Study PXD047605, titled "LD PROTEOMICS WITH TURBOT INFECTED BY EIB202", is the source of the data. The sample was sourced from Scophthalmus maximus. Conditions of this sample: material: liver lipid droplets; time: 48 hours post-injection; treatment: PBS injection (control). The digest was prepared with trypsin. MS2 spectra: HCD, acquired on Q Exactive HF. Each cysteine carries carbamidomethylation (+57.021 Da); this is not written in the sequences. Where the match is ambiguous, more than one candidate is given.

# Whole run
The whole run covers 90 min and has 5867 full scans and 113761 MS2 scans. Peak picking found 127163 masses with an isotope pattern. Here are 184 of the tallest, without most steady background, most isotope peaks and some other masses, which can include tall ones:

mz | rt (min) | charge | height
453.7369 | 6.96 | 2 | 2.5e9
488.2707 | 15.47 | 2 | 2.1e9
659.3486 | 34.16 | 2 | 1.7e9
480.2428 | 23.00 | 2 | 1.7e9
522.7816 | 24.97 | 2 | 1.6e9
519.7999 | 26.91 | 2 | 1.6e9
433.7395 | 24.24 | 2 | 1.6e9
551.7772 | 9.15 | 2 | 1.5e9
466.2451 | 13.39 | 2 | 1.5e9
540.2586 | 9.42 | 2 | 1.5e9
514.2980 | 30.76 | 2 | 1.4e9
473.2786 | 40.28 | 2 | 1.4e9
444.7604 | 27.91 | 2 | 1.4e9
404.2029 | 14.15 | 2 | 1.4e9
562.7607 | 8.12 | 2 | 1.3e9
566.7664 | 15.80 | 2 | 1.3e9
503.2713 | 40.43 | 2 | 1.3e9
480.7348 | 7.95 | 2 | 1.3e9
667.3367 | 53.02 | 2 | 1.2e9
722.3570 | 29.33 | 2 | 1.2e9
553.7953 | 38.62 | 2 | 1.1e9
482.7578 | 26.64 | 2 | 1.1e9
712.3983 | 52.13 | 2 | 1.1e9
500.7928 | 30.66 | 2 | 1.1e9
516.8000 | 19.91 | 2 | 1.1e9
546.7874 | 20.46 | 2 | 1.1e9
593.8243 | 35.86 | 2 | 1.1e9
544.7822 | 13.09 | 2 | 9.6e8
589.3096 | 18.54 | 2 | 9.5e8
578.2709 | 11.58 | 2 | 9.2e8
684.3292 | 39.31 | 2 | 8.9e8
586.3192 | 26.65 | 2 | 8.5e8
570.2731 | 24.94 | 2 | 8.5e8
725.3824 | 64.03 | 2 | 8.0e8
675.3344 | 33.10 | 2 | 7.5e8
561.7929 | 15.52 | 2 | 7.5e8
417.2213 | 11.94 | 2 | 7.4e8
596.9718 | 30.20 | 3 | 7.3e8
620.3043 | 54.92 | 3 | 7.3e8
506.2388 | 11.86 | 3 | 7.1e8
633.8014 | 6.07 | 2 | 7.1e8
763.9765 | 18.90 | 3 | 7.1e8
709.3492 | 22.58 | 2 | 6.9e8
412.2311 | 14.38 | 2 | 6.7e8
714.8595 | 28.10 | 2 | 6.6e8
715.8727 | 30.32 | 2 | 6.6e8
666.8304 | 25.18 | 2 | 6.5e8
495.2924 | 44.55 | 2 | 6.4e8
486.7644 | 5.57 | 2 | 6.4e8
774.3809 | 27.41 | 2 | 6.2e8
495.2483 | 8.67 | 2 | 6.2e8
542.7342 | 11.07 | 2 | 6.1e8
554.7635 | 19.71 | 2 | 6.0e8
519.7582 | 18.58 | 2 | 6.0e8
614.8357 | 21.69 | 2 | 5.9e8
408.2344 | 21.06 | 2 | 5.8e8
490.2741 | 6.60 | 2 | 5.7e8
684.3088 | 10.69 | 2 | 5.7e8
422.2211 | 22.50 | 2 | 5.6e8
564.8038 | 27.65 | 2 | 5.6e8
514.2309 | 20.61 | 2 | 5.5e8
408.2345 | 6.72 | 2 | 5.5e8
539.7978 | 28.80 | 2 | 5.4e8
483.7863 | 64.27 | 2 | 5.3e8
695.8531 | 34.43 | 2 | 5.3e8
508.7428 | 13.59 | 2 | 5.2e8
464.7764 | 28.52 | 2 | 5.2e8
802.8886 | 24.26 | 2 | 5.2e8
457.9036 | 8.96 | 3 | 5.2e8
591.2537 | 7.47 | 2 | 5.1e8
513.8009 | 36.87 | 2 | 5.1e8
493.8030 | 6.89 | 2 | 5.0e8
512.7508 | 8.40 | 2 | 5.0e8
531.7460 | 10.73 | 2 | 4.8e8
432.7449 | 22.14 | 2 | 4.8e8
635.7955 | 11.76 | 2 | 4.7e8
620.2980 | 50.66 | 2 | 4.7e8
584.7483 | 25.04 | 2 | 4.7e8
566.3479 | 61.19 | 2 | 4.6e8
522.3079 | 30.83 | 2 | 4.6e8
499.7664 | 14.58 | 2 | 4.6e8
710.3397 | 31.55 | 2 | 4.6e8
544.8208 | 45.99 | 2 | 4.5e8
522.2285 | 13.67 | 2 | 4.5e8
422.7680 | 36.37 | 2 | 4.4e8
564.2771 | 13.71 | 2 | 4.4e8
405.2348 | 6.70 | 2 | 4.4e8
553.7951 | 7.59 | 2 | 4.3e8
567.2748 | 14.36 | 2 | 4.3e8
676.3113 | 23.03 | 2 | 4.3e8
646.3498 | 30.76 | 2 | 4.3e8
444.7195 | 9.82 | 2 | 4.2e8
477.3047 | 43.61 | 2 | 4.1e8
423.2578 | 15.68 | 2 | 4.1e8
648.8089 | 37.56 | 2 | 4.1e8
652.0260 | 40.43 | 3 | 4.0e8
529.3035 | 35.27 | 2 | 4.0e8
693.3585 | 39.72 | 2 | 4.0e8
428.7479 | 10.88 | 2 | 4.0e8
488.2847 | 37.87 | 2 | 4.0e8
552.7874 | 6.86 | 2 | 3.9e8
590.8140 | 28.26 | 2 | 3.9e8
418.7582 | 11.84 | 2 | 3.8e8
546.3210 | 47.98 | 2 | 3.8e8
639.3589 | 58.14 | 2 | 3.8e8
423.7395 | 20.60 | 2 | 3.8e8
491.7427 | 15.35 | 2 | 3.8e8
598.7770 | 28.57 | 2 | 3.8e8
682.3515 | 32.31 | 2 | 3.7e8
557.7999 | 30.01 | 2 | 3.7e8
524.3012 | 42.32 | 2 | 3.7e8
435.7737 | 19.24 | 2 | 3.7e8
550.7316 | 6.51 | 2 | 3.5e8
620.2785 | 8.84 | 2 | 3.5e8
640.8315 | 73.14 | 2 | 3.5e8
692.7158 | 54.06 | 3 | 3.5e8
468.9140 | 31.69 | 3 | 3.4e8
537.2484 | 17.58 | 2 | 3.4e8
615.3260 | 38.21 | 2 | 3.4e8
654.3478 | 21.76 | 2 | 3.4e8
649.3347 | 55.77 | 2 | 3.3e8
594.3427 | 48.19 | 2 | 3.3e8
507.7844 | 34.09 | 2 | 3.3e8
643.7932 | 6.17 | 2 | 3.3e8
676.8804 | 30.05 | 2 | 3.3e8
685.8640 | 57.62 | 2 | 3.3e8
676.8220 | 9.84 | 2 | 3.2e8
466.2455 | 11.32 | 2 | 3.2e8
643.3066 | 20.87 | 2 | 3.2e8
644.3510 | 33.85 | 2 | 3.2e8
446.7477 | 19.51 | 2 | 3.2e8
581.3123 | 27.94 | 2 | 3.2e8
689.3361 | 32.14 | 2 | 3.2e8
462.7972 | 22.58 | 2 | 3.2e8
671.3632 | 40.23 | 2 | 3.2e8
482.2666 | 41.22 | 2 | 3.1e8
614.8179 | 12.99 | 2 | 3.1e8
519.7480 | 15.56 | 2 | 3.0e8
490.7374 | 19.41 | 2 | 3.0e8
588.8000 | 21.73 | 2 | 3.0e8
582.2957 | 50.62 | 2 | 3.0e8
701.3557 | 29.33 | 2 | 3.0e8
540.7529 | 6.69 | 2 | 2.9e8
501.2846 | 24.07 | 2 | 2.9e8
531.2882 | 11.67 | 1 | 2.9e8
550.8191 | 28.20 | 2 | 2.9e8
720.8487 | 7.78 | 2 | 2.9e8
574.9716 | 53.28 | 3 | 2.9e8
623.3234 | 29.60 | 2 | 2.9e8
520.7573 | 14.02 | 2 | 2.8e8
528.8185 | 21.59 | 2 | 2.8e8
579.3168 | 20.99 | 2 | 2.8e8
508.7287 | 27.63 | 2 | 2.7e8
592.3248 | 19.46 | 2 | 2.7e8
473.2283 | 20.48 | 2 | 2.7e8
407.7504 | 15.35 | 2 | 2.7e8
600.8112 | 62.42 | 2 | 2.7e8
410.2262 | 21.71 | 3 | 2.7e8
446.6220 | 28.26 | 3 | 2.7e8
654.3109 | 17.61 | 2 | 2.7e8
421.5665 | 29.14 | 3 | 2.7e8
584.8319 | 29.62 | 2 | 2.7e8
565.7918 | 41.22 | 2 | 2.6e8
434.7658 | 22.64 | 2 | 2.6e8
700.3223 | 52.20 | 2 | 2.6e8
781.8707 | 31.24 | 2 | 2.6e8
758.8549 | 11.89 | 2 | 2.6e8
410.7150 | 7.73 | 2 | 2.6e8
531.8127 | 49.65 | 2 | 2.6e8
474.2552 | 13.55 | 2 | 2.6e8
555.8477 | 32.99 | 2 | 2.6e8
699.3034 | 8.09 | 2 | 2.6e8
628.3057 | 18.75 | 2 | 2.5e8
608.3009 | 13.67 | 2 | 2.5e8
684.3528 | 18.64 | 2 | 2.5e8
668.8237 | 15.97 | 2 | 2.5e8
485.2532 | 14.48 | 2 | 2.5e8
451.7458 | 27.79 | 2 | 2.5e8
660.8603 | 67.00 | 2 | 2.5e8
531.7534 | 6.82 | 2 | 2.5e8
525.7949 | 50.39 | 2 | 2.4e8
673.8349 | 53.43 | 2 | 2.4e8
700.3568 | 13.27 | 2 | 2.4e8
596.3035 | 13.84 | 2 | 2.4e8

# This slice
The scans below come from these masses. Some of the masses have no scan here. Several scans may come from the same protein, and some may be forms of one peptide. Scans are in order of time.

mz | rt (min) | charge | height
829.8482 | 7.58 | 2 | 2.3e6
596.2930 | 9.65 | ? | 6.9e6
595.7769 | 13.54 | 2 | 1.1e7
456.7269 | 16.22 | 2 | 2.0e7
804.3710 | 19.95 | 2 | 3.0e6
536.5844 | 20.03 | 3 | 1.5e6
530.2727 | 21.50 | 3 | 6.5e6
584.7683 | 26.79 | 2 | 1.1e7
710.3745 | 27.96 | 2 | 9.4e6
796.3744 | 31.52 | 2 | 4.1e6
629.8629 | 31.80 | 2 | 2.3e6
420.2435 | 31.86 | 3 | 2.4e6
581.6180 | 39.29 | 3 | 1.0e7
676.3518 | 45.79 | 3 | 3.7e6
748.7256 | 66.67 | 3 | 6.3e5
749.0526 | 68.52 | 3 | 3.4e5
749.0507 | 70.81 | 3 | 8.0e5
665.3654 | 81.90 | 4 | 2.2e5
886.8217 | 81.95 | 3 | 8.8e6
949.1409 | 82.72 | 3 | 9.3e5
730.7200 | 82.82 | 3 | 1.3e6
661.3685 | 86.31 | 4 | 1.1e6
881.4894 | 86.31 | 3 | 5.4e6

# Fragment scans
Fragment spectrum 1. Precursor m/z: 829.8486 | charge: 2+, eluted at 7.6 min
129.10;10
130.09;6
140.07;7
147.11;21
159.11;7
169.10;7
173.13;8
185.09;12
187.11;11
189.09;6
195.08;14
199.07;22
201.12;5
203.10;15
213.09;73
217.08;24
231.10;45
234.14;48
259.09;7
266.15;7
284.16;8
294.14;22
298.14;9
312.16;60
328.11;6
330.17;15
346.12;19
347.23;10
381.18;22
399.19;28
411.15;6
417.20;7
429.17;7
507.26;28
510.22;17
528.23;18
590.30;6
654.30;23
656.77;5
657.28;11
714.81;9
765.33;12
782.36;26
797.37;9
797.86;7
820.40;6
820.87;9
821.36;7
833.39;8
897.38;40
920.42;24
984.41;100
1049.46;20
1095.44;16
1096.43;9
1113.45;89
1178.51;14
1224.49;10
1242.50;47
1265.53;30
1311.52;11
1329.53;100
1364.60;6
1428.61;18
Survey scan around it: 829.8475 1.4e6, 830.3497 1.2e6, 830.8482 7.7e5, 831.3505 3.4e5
Annotated peaks: 129.10 y_1-18, 130.09 y_1-17, 147.11 y_1, 159.11 int(VS-28), 169.10 int(VS-18), 173.13 int(TV-28), 187.11 int(VS), 189.09 int(SE-28), 199.07 int(SE-18), 201.12 int(TV), 203.10 a_2, 213.09 b_2-18, 217.08 int(SE), 231.10 b_2, 234.14 y_2, 259.09 int(EE), 312.16 b_3-18, 328.11 int(SEE-18), 330.17 b_3, 346.12 int(SEE), 347.23 y_3, 399.19 b_4-18, 417.20 b_4, 507.26 y_4, 528.23 b_5-18, 590.30 y_5-64, 654.30 y_5, 657.28 b_6-18, 714.81 y_12^2+, 765.33 y_13^2+, 782.36 y_6, 833.39 y_7-64, 897.38 y_7, 920.42 y_8-64, 984.41 y_8, 1049.46 y_9-64, 1095.44 y_9-18, 1096.43 y_9-17, 1113.45 y_9, 1178.51 y_10-64, 1224.49 y_10-18, 1242.50 y_10, 1265.53 y_11-64, 1311.52 y_11-18, 1329.53 y_11, 1364.60 y_12-64, 1428.61 y_12
Suggested sequence: ETVSEESDQM(ox)CLSK
P(correct): 0.99
Source protein: Tr-type G domain-containing protein (F2P81_000698, A0A6A4TP30)

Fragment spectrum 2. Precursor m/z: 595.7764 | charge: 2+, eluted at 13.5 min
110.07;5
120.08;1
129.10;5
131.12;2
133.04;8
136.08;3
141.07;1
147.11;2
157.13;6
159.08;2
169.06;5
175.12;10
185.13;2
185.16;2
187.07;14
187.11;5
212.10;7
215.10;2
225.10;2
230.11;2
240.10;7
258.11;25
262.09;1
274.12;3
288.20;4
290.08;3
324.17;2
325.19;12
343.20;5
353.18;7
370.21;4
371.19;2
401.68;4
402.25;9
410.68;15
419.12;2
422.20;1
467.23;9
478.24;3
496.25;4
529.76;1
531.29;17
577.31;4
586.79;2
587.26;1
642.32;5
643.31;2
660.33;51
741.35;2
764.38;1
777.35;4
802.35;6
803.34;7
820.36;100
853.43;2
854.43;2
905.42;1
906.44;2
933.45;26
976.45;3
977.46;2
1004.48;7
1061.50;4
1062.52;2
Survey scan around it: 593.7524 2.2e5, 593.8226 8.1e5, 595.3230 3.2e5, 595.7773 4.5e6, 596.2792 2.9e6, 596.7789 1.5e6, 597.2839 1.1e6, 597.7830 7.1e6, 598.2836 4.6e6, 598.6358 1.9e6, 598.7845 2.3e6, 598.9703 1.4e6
Annotated peaks: 133.04 immonium C(cam), 157.13 int(AL-28), 159.08 a_2, 169.06 b_2-18, 175.12 y_1, 185.13 int(AL), 187.07 b_2, 230.11 a_3, 240.10 b_3-18, 258.11 b_3, 262.09 int(CE-28), 274.12 int(LC), 288.20 y_2, 290.08 int(CE), 343.20 a_4, 353.18 b_4-18, 371.19 b_4, 401.68 y_6-18^2+, 402.25 y_3, 410.68 y_6^2+, 419.12 int(CEE), 467.23 y_7^2+, 531.29 y_4, 587.26 precursor-17^2+, 642.32 y_5-18, 643.31 y_5-17, 660.33 y_5, 802.35 y_6-18, 803.34 y_6-17, 820.36 y_6, 933.45 y_7, 1004.48 y_8, 1061.50 y_9
Suggested sequence: EGALCEENLR
P(correct): 0.99
Source protein: Tr-type G domain-containing protein (F2P81_000698, A0A6A4TP30)

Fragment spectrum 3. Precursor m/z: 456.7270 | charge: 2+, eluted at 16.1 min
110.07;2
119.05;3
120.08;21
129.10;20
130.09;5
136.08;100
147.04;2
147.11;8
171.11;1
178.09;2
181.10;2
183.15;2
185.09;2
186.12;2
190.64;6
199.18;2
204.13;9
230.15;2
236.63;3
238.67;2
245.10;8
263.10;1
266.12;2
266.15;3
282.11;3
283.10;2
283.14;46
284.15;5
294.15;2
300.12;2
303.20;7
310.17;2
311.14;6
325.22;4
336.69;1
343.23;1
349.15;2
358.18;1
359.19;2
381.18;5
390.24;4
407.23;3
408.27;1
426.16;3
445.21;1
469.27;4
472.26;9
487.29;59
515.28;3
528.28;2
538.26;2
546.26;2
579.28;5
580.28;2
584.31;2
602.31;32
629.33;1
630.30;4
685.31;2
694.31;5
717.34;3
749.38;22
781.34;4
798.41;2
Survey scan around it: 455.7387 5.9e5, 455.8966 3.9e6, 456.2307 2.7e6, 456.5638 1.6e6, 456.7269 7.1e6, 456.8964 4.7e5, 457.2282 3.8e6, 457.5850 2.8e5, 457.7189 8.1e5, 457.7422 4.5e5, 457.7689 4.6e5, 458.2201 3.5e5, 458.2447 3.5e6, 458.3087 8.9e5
Annotated peaks: 120.08 immonium F, 129.10 y_1-18, 130.09 y_1-17, 136.08 immonium Y, 147.11 y_1, 185.09 int(PS), 186.12 y_2-18, 204.13 y_2, 263.10 int(FD), 282.11 int(DPS-18), 283.14 a_2, 300.12 int(DPS), 303.20 y_3, 311.14 b_2, 390.24 y_4, 426.16 b_3, 469.27 y_5-18, 487.29 y_5, 584.31 y_6-18, 602.31 y_6, 749.38 y_7
Suggested sequence: YFDPSVGK
P(correct): 0.99
Source protein: Tr-type G domain-containing protein (F2P81_000698, A0A6A4TP30)
Probably co-isolated: KVPM(ox)LSDGDLM(ox)K (3+, m/z 455.90): 294.15 y_2, 325.22 b_3, 407.23 y_3, 472.26 b_4, 579.28 y_5, 694.31 y_6, 781.34 y_7

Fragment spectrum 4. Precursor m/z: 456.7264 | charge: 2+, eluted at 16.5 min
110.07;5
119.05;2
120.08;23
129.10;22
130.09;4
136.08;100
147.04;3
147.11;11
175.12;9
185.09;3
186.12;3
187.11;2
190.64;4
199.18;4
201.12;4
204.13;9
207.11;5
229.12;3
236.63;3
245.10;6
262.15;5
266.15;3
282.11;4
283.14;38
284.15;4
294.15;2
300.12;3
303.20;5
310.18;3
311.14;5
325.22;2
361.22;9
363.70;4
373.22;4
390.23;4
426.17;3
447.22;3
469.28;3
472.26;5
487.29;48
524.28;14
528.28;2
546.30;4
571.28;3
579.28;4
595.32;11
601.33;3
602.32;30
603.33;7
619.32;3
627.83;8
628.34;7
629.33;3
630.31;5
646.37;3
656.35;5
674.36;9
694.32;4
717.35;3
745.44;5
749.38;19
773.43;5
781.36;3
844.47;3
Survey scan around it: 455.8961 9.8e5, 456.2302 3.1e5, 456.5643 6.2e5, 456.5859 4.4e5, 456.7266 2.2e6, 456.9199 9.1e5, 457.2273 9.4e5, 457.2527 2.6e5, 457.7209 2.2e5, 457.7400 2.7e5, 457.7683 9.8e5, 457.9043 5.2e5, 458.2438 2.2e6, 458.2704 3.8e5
Same precursor as scan 3 and at about the same time. Shared peaks include scan 3's b_3, y_1, y_2, y_3, y_4, y_5, y_6 and y_7.
Annotated peaks: 120.08 immonium F, 129.10 y_1-18, 130.09 y_1-17, 136.08 immonium Y, 147.11 y_1, 185.09 int(PS), 186.12 y_2-18, 187.11 y_2-17, 204.13 y_2, 282.11 int(DPS-18), 283.14 a_2, 300.12 int(DPS), 303.20 y_3, 311.14 b_2, 390.23 y_4, 426.17 b_3, 469.28 y_5-18, 487.29 y_5, 602.32 y_6, 749.38 y_7
Suggested sequence: YFDPSVGK
P(correct): 0.99
Source protein: Tr-type G domain-containing protein (F2P81_000698, A0A6A4TP30)

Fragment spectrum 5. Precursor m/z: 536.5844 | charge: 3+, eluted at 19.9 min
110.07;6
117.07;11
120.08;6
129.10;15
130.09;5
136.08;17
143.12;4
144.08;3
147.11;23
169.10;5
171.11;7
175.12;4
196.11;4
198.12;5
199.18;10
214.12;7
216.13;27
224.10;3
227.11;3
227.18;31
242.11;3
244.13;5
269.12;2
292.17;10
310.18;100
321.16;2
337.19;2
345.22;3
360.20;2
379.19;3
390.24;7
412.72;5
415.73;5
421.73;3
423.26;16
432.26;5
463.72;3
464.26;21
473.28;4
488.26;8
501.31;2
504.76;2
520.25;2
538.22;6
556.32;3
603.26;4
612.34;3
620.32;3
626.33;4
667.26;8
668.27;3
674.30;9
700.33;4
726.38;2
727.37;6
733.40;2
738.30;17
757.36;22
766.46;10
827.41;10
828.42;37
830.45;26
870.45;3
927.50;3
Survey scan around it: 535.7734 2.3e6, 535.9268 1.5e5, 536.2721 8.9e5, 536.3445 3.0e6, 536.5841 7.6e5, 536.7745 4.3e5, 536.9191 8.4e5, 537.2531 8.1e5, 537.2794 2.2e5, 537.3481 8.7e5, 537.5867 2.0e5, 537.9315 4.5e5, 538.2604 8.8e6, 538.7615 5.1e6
Annotated peaks: 120.08 immonium F, 129.10 y_1-18, 130.09 y_1-17, 147.11 y_1, 227.11 b_2-17, 379.19 b_7^2+, 488.26 b_4, 538.22 y_4, 667.26 y_5, 674.30 y_12-17^2+, 738.30 y_6, 757.36 b_7, 870.45 b_8
Suggested sequence: SRPFPDGLAEDM(ox)EK
P(correct): 0.90
Source protein: Tr-type G domain-containing protein (F2P81_000698, A0A6A4TP30)

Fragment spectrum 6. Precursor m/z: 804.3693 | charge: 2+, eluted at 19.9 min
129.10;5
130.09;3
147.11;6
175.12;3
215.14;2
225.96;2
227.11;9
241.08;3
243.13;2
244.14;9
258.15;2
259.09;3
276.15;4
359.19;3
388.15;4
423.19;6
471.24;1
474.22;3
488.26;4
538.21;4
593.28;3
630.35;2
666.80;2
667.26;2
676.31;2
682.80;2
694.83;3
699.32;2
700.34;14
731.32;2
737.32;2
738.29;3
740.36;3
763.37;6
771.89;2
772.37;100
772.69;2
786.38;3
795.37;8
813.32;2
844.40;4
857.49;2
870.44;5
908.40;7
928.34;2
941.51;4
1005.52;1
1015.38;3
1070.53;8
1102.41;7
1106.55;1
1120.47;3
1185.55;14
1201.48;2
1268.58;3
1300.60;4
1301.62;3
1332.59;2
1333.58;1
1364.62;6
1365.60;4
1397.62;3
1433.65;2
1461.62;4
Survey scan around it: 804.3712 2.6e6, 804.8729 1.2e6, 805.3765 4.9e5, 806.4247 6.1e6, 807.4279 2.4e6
Same neutral mass as scan 5, in a different charge state and at about the same time. Shared peaks include scan 5's b_4, b_8, y_1, y_4, y_5 and y_6.
Annotated peaks: 129.10 y_1-18, 130.09 y_1-17, 147.11 y_1, 227.11 b_2-17, 244.14 b_2, 258.15 y_2-18, 276.15 y_2, 359.19 y_3-64, 423.19 y_3, 471.24 b_9^2+, 474.22 y_4-64, 488.26 b_4, 538.21 y_4, 593.28 b_11^2+, 666.80 b_12^2+, 667.26 y_5, 682.80 y_12^2+, 700.34 b_6, 731.32 b_13^2+, 738.29 y_6, 772.37 precursor-64^2+, 795.37 precursor-18^2+, 844.40 y_8-64, 870.44 b_8, 908.40 y_8, 1070.53 b_10, 1120.47 y_10, 1185.55 b_11, 1268.58 b_12-64, 1300.60 y_12-64, 1332.59 b_12, 1364.62 y_12, 1397.62 b_13-64, 1461.62 b_13
Suggested sequence: SRPFPDGLAEDM(ox)EK
P(correct): 0.99
Source protein: Tr-type G domain-containing protein (F2P81_000698, A0A6A4TP30)

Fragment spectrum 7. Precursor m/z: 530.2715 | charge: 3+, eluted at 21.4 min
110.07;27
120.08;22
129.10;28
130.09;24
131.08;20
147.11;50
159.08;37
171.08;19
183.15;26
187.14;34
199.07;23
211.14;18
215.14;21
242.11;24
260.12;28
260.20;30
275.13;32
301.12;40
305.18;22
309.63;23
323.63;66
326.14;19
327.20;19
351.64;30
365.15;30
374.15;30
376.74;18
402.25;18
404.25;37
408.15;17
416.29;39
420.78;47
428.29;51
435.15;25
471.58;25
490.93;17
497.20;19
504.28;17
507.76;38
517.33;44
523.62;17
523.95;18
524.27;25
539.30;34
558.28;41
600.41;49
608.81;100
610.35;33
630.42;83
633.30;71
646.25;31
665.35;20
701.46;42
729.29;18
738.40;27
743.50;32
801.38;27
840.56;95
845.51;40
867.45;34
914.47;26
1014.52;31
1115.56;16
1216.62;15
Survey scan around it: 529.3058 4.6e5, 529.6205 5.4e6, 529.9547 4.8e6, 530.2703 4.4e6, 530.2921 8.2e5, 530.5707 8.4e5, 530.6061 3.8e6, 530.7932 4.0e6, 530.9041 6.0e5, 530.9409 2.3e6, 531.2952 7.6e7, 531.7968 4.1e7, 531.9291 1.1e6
Annotated peaks: 110.07 immonium H, 120.08 immonium F, 131.08 a_2, 159.08 b_2, 242.11 b_3-18, 260.12 b_3, 402.25 y_3, 507.76 y_8^2+, 524.27 precursor-18^3+, 539.30 y_4, 558.28 y_9^2+, 608.81 y_10^2+, 610.35 y_5, 665.35 y_11^2+, 738.40 y_6, 867.45 y_7, 1014.52 y_8, 1115.56 y_9, 1216.62 y_10
Suggested sequence: TGTITTFEQAHNLR
P(correct): 0.90
Source protein: Tr-type G domain-containing protein (F2P81_000698, A0A6A4TP30)

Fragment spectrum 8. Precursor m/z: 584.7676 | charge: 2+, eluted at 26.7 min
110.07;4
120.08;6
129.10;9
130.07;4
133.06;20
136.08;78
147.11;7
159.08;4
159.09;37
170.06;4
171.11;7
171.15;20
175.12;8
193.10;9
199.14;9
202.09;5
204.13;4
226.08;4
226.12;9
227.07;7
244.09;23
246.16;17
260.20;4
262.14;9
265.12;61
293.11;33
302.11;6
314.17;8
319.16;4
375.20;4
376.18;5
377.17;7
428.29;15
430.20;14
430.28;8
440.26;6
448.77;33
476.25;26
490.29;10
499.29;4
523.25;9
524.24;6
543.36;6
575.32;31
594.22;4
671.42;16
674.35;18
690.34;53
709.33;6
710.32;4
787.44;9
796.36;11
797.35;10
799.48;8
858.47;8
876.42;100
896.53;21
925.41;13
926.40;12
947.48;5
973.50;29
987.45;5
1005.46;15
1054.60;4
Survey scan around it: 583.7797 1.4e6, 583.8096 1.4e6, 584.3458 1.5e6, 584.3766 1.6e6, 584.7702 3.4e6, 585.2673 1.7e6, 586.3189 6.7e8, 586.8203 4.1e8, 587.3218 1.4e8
Annotated peaks: 136.08 immonium Y, 159.09 immonium W, 175.12 y_1, 246.16 y_2, 265.12 a_2, 293.11 b_2, 302.11 int(WD), 375.20 y_3, 430.20 y_7-17^2+, 476.25 y_4, 575.32 y_5, 594.22 b_4, 690.34 y_6, 876.42 y_7, 987.45 y_8-18, 1005.46 y_8
Suggested sequence: YEWDVTEAR
P(correct): 0.99
Source protein: Tr-type G domain-containing protein (F2P81_000698, A0A6A4TP30)

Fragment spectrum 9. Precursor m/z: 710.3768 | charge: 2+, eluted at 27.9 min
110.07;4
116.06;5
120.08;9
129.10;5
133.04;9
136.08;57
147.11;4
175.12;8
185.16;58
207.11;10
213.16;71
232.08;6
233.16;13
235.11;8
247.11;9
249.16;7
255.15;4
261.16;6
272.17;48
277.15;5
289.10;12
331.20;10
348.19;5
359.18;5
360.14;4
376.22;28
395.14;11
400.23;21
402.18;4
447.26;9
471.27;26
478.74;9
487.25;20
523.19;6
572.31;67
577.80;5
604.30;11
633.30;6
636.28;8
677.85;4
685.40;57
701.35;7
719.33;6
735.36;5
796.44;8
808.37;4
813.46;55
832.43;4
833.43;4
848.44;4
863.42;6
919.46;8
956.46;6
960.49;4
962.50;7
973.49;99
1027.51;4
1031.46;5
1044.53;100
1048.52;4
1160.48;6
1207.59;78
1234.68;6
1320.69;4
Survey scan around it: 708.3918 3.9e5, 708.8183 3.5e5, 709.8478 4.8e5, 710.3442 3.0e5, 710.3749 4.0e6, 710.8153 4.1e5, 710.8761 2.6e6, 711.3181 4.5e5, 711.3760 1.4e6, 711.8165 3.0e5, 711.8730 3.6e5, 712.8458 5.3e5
Annotated peaks: 133.04 immonium C(cam), 136.08 immonium Y, 175.12 y_1, 185.16 a_2, 207.11 int(YA-28), 213.16 b_2, 232.08 int(AC), 235.11 int(YA), 249.16 int(LY-28), 255.15 y_2-17, 272.17 y_2, 277.15 int(LY), 289.10 int(CQ), 348.19 int(LYA), 360.14 int(ACQ), 376.22 b_3, 395.14 int(YAC), 400.23 y_3, 402.18 int(CQL), 447.26 b_4, 471.27 y_4, 478.74 y_8-17^2+, 487.25 y_8^2+, 572.31 y_5, 604.30 y_10^2+, 685.40 y_6, 735.36 b_6, 796.44 y_7-17, 813.46 y_7, 956.46 y_8-17, 973.49 y_8, 1044.53 y_9, 1207.59 y_10
Suggested sequence: VLYACQLTAQPR
P(correct): 0.99
Source protein: Tr-type G domain-containing protein (F2P81_000698, A0A6A4TP30)

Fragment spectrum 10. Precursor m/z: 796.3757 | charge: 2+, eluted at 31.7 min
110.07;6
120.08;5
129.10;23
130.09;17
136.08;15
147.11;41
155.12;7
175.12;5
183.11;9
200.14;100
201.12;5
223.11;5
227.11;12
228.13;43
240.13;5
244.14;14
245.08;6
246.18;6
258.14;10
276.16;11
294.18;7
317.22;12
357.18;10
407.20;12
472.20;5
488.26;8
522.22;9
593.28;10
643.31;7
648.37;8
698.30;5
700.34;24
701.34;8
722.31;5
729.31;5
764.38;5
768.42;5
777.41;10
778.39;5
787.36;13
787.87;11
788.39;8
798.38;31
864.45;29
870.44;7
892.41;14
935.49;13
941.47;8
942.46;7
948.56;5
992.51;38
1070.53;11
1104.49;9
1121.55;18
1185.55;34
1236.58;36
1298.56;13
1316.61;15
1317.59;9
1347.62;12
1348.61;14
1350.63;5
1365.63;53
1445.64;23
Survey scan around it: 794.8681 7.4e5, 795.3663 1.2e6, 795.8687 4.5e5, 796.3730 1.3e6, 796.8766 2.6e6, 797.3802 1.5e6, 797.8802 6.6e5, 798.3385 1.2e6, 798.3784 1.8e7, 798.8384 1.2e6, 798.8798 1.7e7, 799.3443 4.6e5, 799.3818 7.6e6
Compared with scan 6, the neutral mass is about 15.99 Da lighter. Recurring here: that scan's b_4, b_6, b_8, b_10, b_11, b_11^2+, y_1 and y_2. Moved by the same mass: scan 6's b_12 to 1316.61, b_13 to 1445.64, y_3 to 407.20, y_4 to 522.22, y_6 to 722.31.
Annotated peaks: 120.08 immonium F, 129.10 y_1-18, 130.09 y_1-17, 147.11 y_1, 227.11 b_2-17, 244.14 b_2, 258.14 y_2-18, 276.16 y_2, 357.18 int(DGLA), 407.20 y_3, 488.26 b_4, 522.22 y_4, 593.28 b_11^2+, 700.34 b_6, 722.31 y_6, 787.36 precursor-18^2+, 787.87 precursor-17^2+, 870.44 b_8, 892.41 y_8, 941.47 b_9, 1070.53 b_10, 1104.49 y_10, 1185.55 b_11, 1298.56 b_12-18, 1316.61 b_12, 1348.61 y_12, 1445.64 b_13
Suggested sequence: SRPFPDGLAEDMEK
P(correct): 0.99
Source protein: Tr-type G domain-containing protein (F2P81_000698, A0A6A4TP30)

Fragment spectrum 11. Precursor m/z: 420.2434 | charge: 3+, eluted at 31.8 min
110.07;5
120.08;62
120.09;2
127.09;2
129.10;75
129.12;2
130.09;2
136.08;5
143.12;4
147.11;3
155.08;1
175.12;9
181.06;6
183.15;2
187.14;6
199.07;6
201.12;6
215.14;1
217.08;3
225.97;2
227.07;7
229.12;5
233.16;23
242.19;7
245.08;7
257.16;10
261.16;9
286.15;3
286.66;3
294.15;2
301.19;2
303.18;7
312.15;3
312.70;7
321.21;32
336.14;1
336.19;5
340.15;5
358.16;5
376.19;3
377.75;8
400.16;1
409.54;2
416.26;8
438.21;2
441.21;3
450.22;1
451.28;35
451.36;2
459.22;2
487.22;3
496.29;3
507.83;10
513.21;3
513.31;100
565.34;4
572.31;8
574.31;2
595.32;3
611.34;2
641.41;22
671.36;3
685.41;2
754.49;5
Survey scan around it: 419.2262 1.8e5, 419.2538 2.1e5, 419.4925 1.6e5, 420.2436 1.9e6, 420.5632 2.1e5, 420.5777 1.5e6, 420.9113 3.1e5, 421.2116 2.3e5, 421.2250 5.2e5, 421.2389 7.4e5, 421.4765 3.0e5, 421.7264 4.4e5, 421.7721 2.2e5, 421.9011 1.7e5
Annotated peaks: 120.08 immonium F, 175.12 y_1, 201.12 int(DL-28), 217.08 a_2, 227.07 b_2-18, 229.12 int(DL), 233.16 int(LF-28), 242.19 int(IK), 245.08 b_2, 257.16 y_4^2+, 261.16 int(LF), 286.15 y_2-17, 301.19 y_7^3+, 303.18 y_2, 312.70 y_5-17^2+, 321.21 y_5^2+, 340.15 b_3-18, 358.16 b_3, 376.19 int(DLF), 377.75 y_6^2+, 416.26 y_3, 451.28 y_7^2+, 487.22 b_4-18, 496.29 y_4-17, 507.83 y_8^2+, 513.31 y_4, 565.34 y_9^2+, 641.41 y_5, 754.49 y_6
Suggested sequence: EDLFIKPIQR
P(correct): 0.99
Source protein: Tr-type G domain-containing protein (F2P81_000698, A0A6A4TP30)

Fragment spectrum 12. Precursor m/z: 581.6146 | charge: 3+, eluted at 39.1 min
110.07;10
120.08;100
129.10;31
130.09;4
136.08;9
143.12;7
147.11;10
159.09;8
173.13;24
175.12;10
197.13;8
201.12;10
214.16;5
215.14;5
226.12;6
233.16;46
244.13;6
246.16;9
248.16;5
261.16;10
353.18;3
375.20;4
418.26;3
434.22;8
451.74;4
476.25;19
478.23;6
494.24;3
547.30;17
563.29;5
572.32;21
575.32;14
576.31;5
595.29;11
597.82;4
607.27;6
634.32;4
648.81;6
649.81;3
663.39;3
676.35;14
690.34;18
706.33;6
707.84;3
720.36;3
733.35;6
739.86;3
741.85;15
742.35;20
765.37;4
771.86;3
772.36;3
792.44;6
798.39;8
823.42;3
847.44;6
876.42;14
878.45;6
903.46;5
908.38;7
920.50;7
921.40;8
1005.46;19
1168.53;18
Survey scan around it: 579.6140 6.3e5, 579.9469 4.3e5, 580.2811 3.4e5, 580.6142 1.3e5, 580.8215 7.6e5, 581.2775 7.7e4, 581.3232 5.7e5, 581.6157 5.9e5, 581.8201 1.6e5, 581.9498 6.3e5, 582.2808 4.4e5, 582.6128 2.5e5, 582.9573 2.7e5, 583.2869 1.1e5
Against scan 8, this peptide measures about 574.30 Da heavier. Recurring here: that scan's y_1, y_2, y_3, y_4, y_6, y_7 and y_8. Shifted by that mass: scan 8's b_4 to 1168.53 (b_9 here).
Annotated peaks: 120.08 immonium F, 136.08 immonium Y, 159.09 immonium W, 173.13 int(VT-28), 175.12 y_1, 201.12 int(VT), 233.16 a_2, 244.13 int(DK), 246.16 y_2, 261.16 b_2, 375.20 y_3, 434.22 b_7^2+, 476.25 y_4, 478.23 int(ADKY), 575.32 b_5, 648.81 y_10^2+, 690.34 y_6, 706.33 y_11^2+, 741.85 y_12^2+, 742.35 y_12^2+ iso1, 798.39 y_13^2+, 876.42 y_7, 1005.46 y_8, 1168.53 b_9
Suggested sequence: FLADKYEWDVTEAR
P(correct): 0.90
Source protein: Tr-type G domain-containing protein (F2P81_000698, A0A6A4TP30)

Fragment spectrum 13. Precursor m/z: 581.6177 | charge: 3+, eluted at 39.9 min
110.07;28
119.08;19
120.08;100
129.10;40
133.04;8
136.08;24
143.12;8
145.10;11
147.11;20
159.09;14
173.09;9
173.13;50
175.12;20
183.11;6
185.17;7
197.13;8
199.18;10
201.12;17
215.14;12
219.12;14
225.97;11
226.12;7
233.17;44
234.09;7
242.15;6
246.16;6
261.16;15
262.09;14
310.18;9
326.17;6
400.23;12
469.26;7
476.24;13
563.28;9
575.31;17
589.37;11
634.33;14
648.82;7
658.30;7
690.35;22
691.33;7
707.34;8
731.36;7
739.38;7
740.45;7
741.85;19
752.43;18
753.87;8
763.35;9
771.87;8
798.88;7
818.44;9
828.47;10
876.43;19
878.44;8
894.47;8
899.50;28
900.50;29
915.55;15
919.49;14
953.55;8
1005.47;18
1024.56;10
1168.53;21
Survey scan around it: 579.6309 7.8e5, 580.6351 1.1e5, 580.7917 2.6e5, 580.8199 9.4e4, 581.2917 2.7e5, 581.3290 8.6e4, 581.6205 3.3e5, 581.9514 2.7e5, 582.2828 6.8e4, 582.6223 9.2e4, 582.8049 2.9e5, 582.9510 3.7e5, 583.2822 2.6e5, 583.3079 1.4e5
Same precursor as scan 12. Shared peaks include scan 12's y_1, y_2, y_4, y_6, y_7, y_8, y_10^2+ and y_12^2+.
Annotated peaks: 120.08 immonium F, 136.08 immonium Y, 159.09 immonium W, 175.12 y_1, 233.17 a_2, 246.16 y_2, 261.16 b_2, 476.24 y_4, 575.31 b_5, 648.82 y_10^2+, 690.35 y_6, 741.85 y_12^2+, 876.43 y_7, 1005.47 y_8, 1168.53 b_9
Suggested sequence: FLADKYEWDVTEAR
P(correct): 0.99
Source protein: Tr-type G domain-containing protein (F2P81_000698, A0A6A4TP30)

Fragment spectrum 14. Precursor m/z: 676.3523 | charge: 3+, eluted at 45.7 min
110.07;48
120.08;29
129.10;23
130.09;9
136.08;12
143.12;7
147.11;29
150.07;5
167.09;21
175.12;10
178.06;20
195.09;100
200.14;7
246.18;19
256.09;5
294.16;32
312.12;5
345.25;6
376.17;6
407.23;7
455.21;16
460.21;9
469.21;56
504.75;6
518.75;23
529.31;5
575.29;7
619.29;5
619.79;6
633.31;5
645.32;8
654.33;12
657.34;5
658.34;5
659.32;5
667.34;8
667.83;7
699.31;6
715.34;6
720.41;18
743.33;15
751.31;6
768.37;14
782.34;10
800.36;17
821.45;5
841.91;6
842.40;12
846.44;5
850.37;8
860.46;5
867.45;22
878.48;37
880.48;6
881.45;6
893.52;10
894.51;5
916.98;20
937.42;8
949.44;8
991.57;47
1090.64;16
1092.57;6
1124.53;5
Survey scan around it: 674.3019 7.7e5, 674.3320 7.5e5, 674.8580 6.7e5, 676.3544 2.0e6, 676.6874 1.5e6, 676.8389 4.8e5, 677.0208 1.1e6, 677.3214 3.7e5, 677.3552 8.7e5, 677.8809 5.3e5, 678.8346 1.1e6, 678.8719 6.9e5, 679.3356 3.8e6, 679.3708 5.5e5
Annotated peaks: 110.07 immonium H, 120.08 immonium F, 129.10 y_1-18, 130.09 y_1-17, 147.11 y_1, 167.09 a_2, 195.09 b_2, 246.18 y_2, 294.16 b_3, 345.25 y_3, 376.17 int(PMF), 460.21 b_8-18^2+, 469.21 b_8^2+, 518.75 b_9^2+, 575.29 b_10^2+, 645.32 b_12-18^2+, 654.33 b_12^2+, 699.31 b_6, 720.41 y_6, 768.37 b_14^2+, 782.34 b_7-18, 800.36 b_7, 821.45 y_7, 841.91 b_15^2+, 860.46 y_8-18, 867.45 y_15^2+, 878.48 y_8, 916.98 y_16^2+, 937.42 b_8, 991.57 y_9, 1090.64 y_10
Suggested sequence: GHVFEETHVIGTPMFVVK
P(correct): 0.99
Source protein: Tr-type G domain-containing protein (F2P81_000698, A0A6A4TP30)

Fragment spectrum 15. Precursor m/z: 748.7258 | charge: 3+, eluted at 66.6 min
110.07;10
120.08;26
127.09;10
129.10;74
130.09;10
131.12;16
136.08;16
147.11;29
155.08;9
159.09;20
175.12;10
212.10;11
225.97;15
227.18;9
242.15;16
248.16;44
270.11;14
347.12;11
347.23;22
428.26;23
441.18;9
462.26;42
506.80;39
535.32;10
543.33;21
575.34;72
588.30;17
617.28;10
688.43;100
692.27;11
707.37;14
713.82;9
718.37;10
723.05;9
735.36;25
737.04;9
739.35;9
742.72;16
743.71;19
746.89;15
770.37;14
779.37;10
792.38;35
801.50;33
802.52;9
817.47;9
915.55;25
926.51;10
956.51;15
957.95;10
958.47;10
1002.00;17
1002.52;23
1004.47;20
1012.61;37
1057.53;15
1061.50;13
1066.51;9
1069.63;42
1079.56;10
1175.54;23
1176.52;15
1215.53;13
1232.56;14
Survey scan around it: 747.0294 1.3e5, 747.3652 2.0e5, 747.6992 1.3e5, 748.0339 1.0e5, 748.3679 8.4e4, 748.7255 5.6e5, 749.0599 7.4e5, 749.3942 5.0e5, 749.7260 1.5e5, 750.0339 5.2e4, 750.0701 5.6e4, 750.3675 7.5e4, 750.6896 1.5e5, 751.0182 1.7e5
Annotated peaks: 120.08 immonium F, 127.09 int(GP-28), 129.10 y_1-18, 130.09 y_1-17, 147.11 y_1, 155.08 int(GP), 159.09 immonium W, 212.10 int(PN), 248.16 y_2, 270.11 int(GPD), 347.12 int(WC), 347.23 y_3, 428.26 b_3, 441.18 int(PDGNG), 462.26 y_4, 506.80 y_9^2+, 535.32 y_10^2+, 575.34 y_5, 588.30 b_4, 688.43 y_6, 707.37 a_5, 713.82 b_13-17^2+, 718.37 y_14-17^2+, 735.36 b_5, 742.72 precursor-18^3+, 746.89 y_15-17^2+, 770.37 b_14-17^2+, 792.38 b_6, 801.50 y_7, 915.55 y_8, 1002.00 y_18^2+, 1004.47 b_8, 1012.61 y_9, 1061.50 b_9, 1069.63 y_10, 1175.54 b_10, 1215.53 b_11-17, 1232.56 b_11
Suggested sequence: KIWCFGPDGNGPNLLIDVTK
P(correct): 0.90
Source protein: Tr-type G domain-containing protein (F2P81_000698, A0A6A4TP30)

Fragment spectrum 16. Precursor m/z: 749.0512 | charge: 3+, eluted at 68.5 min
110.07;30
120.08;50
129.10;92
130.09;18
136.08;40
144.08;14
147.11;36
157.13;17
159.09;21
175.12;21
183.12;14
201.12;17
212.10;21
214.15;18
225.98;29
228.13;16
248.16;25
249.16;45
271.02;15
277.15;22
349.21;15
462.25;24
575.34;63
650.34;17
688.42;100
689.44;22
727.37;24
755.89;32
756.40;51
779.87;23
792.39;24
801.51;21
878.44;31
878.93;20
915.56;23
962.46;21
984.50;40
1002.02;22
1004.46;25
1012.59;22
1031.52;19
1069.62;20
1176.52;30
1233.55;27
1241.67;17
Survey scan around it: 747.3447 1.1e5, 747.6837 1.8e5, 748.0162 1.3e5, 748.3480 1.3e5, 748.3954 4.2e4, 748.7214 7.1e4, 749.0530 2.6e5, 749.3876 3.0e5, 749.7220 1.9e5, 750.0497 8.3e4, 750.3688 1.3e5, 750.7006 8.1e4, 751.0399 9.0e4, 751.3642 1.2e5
Compared with scan 15, this peptide measures about 0.98 Da heavier. Recurring here: that scan's y_1, y_2, y_4, y_5, y_6, y_7, y_8 and y_10. Shifted by that mass: scan 15's b_10 to 1176.52, b_11 to 1233.55.
Annotated peaks: 120.08 immonium F, 129.10 y_1-18, 130.09 y_1-17, 147.11 y_1, 159.09 immonium W, 201.12 int(VT), 212.10 int(PN), 228.13 int(NL), 248.16 y_2, 462.25 y_4, 575.34 y_5, 688.42 y_6, 727.37 y_14^2+, 755.89 y_15^2+, 792.39 b_6, 801.51 y_7, 915.56 y_8, 1004.46 b_8, 1012.59 y_9, 1069.62 y_10, 1176.52 b_10, 1233.55 b_11, 1241.67 y_12
Suggested sequence: KIWCFGPDGN(deam)GPNLLIDVTK
P(correct): 0.98
Source protein: Tr-type G domain-containing protein (F2P81_000698, A0A6A4TP30)

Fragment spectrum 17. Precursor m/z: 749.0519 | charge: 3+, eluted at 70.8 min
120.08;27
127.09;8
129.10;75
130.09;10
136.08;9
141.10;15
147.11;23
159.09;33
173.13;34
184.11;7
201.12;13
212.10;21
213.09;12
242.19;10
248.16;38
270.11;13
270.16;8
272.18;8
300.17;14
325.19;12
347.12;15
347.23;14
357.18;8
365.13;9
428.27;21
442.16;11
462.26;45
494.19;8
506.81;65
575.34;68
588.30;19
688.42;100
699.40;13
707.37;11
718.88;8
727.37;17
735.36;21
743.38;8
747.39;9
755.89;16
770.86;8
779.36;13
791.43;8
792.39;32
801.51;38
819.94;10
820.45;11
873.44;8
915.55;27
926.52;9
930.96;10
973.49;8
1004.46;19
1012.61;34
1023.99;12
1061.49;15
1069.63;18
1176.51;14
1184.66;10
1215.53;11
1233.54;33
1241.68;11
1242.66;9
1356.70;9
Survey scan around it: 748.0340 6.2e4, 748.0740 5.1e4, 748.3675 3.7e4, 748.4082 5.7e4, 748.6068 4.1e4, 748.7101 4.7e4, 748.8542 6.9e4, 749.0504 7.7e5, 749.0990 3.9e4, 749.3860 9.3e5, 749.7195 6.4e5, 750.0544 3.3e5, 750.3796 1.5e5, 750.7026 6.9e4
Same precursor as scan 16, but 2 min later. The peaks in common include scan 16's y_6, y_7, y_8, y_9, y_10, y_12, y_14^2+ and y_15^2+.
Annotated peaks: 120.08 immonium F, 129.10 y_1-18, 130.09 y_1-17, 147.11 y_1, 159.09 immonium W, 173.13 int(VT-28), 184.11 int(PN-28), 201.12 int(VT), 212.10 int(PN), 213.09 int(PD), 242.19 b_2, 248.16 y_2, 270.11 int(GPD), 272.18 int(IW-28), 300.17 int(IW), 325.19 int(PNL), 347.12 int(WC), 347.23 y_3, 365.13 int(CFG), 428.27 b_3, 442.16 int(PDGN(deam)G), 462.26 y_4, 494.19 int(WCF), 506.81 y_9^2+, 575.34 y_5, 588.30 b_4, 688.42 y_6, 707.37 a_5, 727.37 y_14^2+, 735.36 b_5, 743.38 precursor-17^3+, 755.89 y_15^2+, 770.86 b_14-17^2+, 779.36 b_14^2+, 792.39 b_6, 801.51 y_7, 915.55 y_8, 1004.46 b_8, 1012.61 y_9, 1061.49 b_9, 1069.63 y_10, 1176.51 b_10, 1184.66 y_11, 1215.53 b_11-18, 1233.54 b_11, 1241.68 y_12, 1356.70 y_13
Suggested sequence: KIWCFGPDGN(deam)GPNLLIDVTK
P(correct): 0.99
Source protein: Tr-type G domain-containing protein (F2P81_000698, A0A6A4TP30)

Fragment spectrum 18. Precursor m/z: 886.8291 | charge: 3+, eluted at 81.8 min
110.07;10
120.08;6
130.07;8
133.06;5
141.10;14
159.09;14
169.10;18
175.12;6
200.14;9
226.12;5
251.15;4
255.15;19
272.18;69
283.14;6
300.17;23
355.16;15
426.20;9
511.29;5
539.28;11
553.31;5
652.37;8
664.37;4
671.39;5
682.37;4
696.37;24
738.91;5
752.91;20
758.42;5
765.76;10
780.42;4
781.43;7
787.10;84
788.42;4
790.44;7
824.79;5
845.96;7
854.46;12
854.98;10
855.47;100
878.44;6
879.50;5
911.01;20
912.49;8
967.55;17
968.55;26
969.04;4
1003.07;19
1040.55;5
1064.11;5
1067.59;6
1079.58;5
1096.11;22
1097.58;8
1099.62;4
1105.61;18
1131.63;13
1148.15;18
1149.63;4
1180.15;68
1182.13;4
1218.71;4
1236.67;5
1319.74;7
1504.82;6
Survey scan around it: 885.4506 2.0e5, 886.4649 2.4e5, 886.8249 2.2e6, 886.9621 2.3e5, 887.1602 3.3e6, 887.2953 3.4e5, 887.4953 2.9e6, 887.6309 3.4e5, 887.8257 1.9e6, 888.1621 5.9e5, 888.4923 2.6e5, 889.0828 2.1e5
Annotated peaks: 110.07 immonium H, 141.10 int(PA-28), 159.09 immonium W, 169.10 int(PA), 175.12 y_1, 226.12 int(PAG), 251.15 int(IH), 272.18 a_2, 300.17 b_2, 355.16 int(PAGE), 426.20 int(PAGEA), 539.28 int(PAGEAL), 553.31 y_10^2+, 671.39 y_6, 758.42 y_7, 781.43 y_14-18^2+, 787.10 y_22^3+, 790.44 y_14^2+, 824.79 y_23^3+, 845.96 b_15^2+, 854.46 y_15^2+, 855.47 y_8, 911.01 y_16^2+, 967.55 y_17^2+, 968.55 y_9, 1003.07 y_18^2+, 1067.59 y_19^2+, 1079.58 b_10, 1096.11 y_20^2+, 1099.62 y_21-64^2+, 1105.61 y_10, 1131.63 y_21^2+, 1148.15 y_22-64^2+, 1180.15 y_22^2+, 1218.71 y_11, 1236.67 y_23^2+, 1319.74 y_12
Suggested sequence: WLPAGEALLQM(ox)ITIHLPSPVTAQR
P(correct): 0.90
Source protein: Tr-type G domain-containing protein (F2P81_000698, A0A6A4TP30)

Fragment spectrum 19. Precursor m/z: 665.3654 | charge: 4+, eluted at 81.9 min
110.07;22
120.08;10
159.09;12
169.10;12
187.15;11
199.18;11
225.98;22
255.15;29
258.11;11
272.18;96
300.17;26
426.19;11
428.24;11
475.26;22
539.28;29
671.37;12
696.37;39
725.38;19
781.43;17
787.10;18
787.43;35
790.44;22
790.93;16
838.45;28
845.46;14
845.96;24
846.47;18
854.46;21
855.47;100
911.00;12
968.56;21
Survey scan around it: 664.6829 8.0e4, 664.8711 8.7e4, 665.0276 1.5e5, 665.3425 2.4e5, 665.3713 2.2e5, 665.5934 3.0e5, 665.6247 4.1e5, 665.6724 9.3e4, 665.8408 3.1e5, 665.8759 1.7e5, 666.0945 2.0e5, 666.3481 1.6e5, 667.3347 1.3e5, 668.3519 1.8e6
The same neutral mass as scan 18, at another charge and at about the same time. Recurring here: scan 18's b_2, b_15^2+, y_8, y_9, y_14^2+, y_15^2+, y_16^2+ and y_22^3+.
Annotated peaks: 110.07 immonium H, 159.09 immonium W, 169.10 int(PA), 258.11 int(AGE), 272.18 a_2, 300.17 b_2, 428.24 y_8^2+, 475.26 y_4, 539.28 int(PAGEAL), 671.37 y_6, 781.43 y_14-18^2+, 787.10 y_22^3+, 787.43 y_22^3+ iso1, 790.44 y_14^2+, 838.45 b_8, 845.46 y_15-18^2+, 845.96 b_15^2+, 854.46 y_15^2+, 855.47 y_8, 911.00 y_16^2+, 968.56 y_9
Suggested sequence: WLPAGEALLQM(ox)ITIHLPSPVTAQR
P(correct): 0.90
Source protein: Tr-type G domain-containing protein (F2P81_000698, A0A6A4TP30)

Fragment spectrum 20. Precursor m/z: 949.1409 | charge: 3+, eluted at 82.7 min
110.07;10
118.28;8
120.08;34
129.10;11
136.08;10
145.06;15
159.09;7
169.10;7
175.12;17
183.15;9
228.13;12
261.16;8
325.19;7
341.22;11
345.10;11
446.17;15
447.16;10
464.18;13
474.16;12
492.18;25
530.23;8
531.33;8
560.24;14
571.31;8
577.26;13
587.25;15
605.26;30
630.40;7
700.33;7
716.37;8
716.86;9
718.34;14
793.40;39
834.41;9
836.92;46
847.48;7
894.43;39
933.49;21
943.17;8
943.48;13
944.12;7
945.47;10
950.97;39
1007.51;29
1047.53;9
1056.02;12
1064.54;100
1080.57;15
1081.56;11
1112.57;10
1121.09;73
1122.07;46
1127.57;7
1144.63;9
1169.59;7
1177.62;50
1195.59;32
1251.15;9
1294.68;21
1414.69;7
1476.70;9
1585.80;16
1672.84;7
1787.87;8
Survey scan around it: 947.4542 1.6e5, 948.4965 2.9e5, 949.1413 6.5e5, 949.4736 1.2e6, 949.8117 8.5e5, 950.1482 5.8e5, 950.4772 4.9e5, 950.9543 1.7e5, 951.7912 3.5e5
Annotated peaks: 110.07 immonium H, 120.08 immonium F, 145.06 a_2, 175.12 y_1, 228.13 int(IN), 261.16 int(FL), 341.22 int(LIN), 345.10 b_4, 464.18 a_5, 474.16 b_5-18, 492.18 b_5, 531.33 y_5, 577.26 a_6, 587.25 b_6-18, 605.26 b_6, 630.40 y_6, 700.33 b_7-18, 716.37 y_13^2+, 718.34 b_7, 793.40 y_15^2+, 836.92 y_16^2+, 894.43 y_17^2+, 933.49 y_9, 943.48 precursor-17^3+, 945.47 b_9, 950.97 y_18^2+, 1007.51 y_19^2+, 1056.02 y_20-17^2+, 1064.54 y_20^2+, 1080.57 y_10, 1112.57 y_21-17^2+, 1121.09 y_21^2+, 1177.62 y_22^2+, 1195.59 y_11, 1251.15 y_23^2+, 1294.68 y_12, 1414.69 b_14, 1585.80 y_15, 1672.84 y_16, 1787.87 y_17
Suggested sequence: DGN(deam)GFLINLIDSPGHVDFSSEVTAALR
P(correct): 0.95
Source protein: Tr-type G domain-containing protein (F2P81_000698, A0A6A4TP30)

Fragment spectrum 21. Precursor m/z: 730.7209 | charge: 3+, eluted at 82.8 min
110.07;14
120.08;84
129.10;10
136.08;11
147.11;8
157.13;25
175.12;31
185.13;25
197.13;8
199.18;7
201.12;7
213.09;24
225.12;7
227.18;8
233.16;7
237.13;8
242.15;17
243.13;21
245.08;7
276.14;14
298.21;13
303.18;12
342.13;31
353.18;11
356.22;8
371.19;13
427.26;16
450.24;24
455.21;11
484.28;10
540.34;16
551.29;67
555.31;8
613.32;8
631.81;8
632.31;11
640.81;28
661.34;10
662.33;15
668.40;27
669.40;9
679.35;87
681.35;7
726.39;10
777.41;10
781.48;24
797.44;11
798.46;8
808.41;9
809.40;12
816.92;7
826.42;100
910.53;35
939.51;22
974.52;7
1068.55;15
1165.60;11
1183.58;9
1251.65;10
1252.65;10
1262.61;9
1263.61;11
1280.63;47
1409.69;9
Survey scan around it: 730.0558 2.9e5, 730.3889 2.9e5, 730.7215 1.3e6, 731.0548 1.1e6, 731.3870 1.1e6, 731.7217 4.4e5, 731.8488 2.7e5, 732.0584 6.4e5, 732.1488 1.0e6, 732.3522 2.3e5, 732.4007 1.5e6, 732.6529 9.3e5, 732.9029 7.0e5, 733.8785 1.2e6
Annotated peaks: 120.08 immonium F, 157.13 a_2, 175.12 y_1, 185.13 b_2, 199.18 int(LL-28), 213.09 int(PD), 225.12 int(LE-18), 227.18 int(LL), 242.15 int(LQ), 243.13 int(LE), 245.08 int(DE), 276.14 int(FQ), 298.21 b_3, 303.18 y_2, 342.13 int(EPD), 353.18 int(ELQ-18), 356.22 int(LLE), 371.19 int(ELQ), 427.26 b_4, 450.24 y_3, 455.21 int(LEPD), 484.28 int(LELQ), 540.34 b_5, 551.29 y_4, 631.81 y_10-18^2+, 632.31 y_10-17^2+, 640.81 y_10^2+, 661.34 y_5-18, 662.33 y_5-17, 668.40 b_6, 679.35 y_5, 781.48 b_7, 808.41 y_6-18, 809.40 y_6-17, 826.42 y_6, 910.53 b_8, 939.51 y_7, 1068.55 y_8, 1183.58 y_9, 1251.65 b_11, 1252.65 b_11 iso1, 1262.61 y_10-18, 1263.61 y_10-17, 1280.63 y_10, 1409.69 y_11
Suggested sequence: ALLELQLEPDELFQTFQR
P(correct): 0.99
Source protein: Tr-type G domain-containing protein (F2P81_000698, A0A6A4TP30)

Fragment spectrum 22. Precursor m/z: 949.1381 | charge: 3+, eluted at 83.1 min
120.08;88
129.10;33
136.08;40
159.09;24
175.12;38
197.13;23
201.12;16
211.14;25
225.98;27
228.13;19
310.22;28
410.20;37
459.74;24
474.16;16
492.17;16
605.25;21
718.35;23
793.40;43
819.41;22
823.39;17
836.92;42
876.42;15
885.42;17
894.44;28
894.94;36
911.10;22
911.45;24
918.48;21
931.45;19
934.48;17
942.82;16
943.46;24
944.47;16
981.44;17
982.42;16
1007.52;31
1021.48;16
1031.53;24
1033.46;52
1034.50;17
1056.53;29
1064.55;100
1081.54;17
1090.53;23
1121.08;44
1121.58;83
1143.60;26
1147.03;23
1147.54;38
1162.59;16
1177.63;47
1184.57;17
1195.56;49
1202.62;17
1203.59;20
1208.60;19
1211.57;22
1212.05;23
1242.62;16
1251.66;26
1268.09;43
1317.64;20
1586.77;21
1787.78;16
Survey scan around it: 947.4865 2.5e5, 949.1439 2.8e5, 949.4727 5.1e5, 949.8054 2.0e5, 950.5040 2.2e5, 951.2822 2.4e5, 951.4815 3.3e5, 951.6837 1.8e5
Same precursor as scan 20 and at about the same time. Recurring here: that scan's y_1, y_15^2+, y_16^2+, y_17^2+, y_19^2+, y_20^2+, y_21^2+ and y_22^2+.
Annotated peaks: 120.08 immonium F, 175.12 y_1, 474.16 b_5-18, 492.17 b_5, 605.25 b_6, 718.35 b_7, 793.40 y_15^2+, 836.92 y_16^2+, 885.42 y_17-18^2+, 894.44 y_17^2+, 894.94 y_17^2+ iso1, 943.46 precursor-17^3+, 1007.52 y_19^2+, 1064.55 y_20^2+, 1121.08 y_21^2+, 1121.58 y_21^2+ iso1, 1177.63 y_22^2+, 1242.62 b_12-18
Suggested sequence: DGN(deam)GFLINLIDSPGHVDFSSEVTAALR
P(correct): 0.80
Source protein: Tr-type G domain-containing protein (F2P81_000698, A0A6A4TP30), if the peptide is right

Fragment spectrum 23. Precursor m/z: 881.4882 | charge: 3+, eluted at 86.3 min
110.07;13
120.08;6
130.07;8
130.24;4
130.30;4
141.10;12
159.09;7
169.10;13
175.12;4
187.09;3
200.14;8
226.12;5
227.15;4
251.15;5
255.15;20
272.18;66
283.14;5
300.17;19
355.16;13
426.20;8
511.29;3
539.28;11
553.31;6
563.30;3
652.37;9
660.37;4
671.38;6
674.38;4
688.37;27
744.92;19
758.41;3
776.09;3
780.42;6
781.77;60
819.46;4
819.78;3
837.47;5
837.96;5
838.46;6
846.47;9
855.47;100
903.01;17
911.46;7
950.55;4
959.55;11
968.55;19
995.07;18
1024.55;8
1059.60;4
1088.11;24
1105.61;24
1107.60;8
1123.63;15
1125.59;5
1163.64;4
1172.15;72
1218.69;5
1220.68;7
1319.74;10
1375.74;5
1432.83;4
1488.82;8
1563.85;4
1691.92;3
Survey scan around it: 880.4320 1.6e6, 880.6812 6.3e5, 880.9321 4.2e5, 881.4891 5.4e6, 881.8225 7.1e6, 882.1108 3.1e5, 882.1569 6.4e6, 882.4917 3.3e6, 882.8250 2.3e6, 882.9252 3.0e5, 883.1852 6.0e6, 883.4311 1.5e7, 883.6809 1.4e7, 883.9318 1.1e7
Against scan 19, the neutral mass is about 15.99 Da lighter. Recurring here: scan 19's b_2, y_6, y_8 and y_9. Moved by the same mass, divided by the ion's charge: that scan's b_15^2+ to 837.96, y_15^2+ to 846.47, y_16^2+ to 903.01, y_22^3+ to 781.77.
Annotated peaks: 110.07 immonium H, 141.10 int(PA-28), 159.09 immonium W, 169.10 int(PA), 175.12 y_1, 226.12 int(PAG), 251.15 int(IH), 272.18 a_2, 300.17 b_2, 355.16 int(PAGE), 426.20 int(PAGEA), 539.28 int(PAGEAL), 553.31 y_10^2+, 660.37 y_12^2+, 671.38 y_6, 781.77 y_22^3+, 819.46 y_23^3+, 837.96 b_15^2+, 838.46 b_15^2+ iso1, 846.47 y_15^2+, 855.47 y_8, 903.01 y_16^2+, 959.55 y_17^2+, 968.55 y_9, 995.07 y_18^2+, 1059.60 y_19^2+, 1088.11 y_20^2+, 1105.61 y_10, 1123.63 y_21^2+, 1163.64 y_22-17^2+, 1172.15 y_22^2+, 1218.69 y_11, 1319.74 y_12, 1432.83 y_13, 1691.92 y_15
Suggested sequence: WLPAGEALLQMITIHLPSPVTAQR
P(correct): 0.99
Source protein: Tr-type G domain-containing protein (F2P81_000698, A0A6A4TP30)

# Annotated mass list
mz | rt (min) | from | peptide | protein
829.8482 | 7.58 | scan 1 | ETVSEESDQM(ox)CLSK | Tr-type G domain-containing protein (A0A6A4TP30)
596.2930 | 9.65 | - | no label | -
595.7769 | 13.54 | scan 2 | EGALCEENLR | Tr-type G domain-containing protein (A0A6A4TP30)
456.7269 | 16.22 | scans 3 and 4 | YFDPSVGK | Tr-type G domain-containing protein (A0A6A4TP30)
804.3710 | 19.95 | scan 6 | SRPFPDGLAEDM(ox)EK | Tr-type G domain-containing protein (A0A6A4TP30)
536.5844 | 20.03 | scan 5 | SRPFPDGLAEDM(ox)EK | Tr-type G domain-containing protein (A0A6A4TP30)
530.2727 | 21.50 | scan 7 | TGTITTFEQAHNLR | Tr-type G domain-containing protein (A0A6A4TP30)
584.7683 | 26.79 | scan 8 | YEWDVTEAR | Tr-type G domain-containing protein (A0A6A4TP30)
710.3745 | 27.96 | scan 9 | VLYACQLTAQPR | Tr-type G domain-containing protein (A0A6A4TP30)
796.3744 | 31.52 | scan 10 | SRPFPDGLAEDMEK | Tr-type G domain-containing protein (A0A6A4TP30)
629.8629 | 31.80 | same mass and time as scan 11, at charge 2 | EDLFIKPIQR | Tr-type G domain-containing protein (A0A6A4TP30)
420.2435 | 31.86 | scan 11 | EDLFIKPIQR | Tr-type G domain-containing protein (A0A6A4TP30)
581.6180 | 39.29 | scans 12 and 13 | FLADKYEWDVTEAR | Tr-type G domain-containing protein (A0A6A4TP30)
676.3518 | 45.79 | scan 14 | GHVFEETHVIGTPMFVVK | Tr-type G domain-containing protein (A0A6A4TP30)
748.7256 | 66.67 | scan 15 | KIWCFGPDGNGPNLLIDVTK | Tr-type G domain-containing protein (A0A6A4TP30)
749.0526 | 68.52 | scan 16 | KIWCFGPDGN(deam)GPNLLIDVTK | Tr-type G domain-containing protein (A0A6A4TP30)
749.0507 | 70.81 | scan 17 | KIWCFGPDGN(deam)GPNLLIDVTK | Tr-type G domain-containing protein (A0A6A4TP30)
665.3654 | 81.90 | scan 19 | WLPAGEALLQM(ox)ITIHLPSPVTAQR | Tr-type G domain-containing protein (A0A6A4TP30)
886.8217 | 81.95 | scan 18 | WLPAGEALLQM(ox)ITIHLPSPVTAQR | Tr-type G domain-containing protein (A0A6A4TP30)
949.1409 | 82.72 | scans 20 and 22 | DGN(deam)GFLINLIDSPGHVDFSSEVTAALR | Tr-type G domain-containing protein (A0A6A4TP30)
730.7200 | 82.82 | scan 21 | ALLELQLEPDELFQTFQR | Tr-type G domain-containing protein (A0A6A4TP30)
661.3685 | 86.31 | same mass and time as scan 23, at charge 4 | WLPAGEALLQMITIHLPSPVTAQR | Tr-type G domain-containing protein (A0A6A4TP30)
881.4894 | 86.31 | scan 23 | WLPAGEALLQMITIHLPSPVTAQR | Tr-type G domain-containing protein (A0A6A4TP30)

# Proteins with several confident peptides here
- Scans 1, 2, 3, 4, 5, 6, 7, 8, 9, 10, 11, 12, 13, 14, 15, 16, 17, 18, 19, 20, 21 and 23: 14 peptides of Tr-type G domain-containing protein (F2P81_000698, A0A6A4TP30). These scans cover residues 207-233, 276-293, 378-385, 456-479, 553-562, 595-608, 694-707, 719-732, 747-780, 802-811, 841-852 and 881-898 of its 971 residues. Scan 22 may belong here too.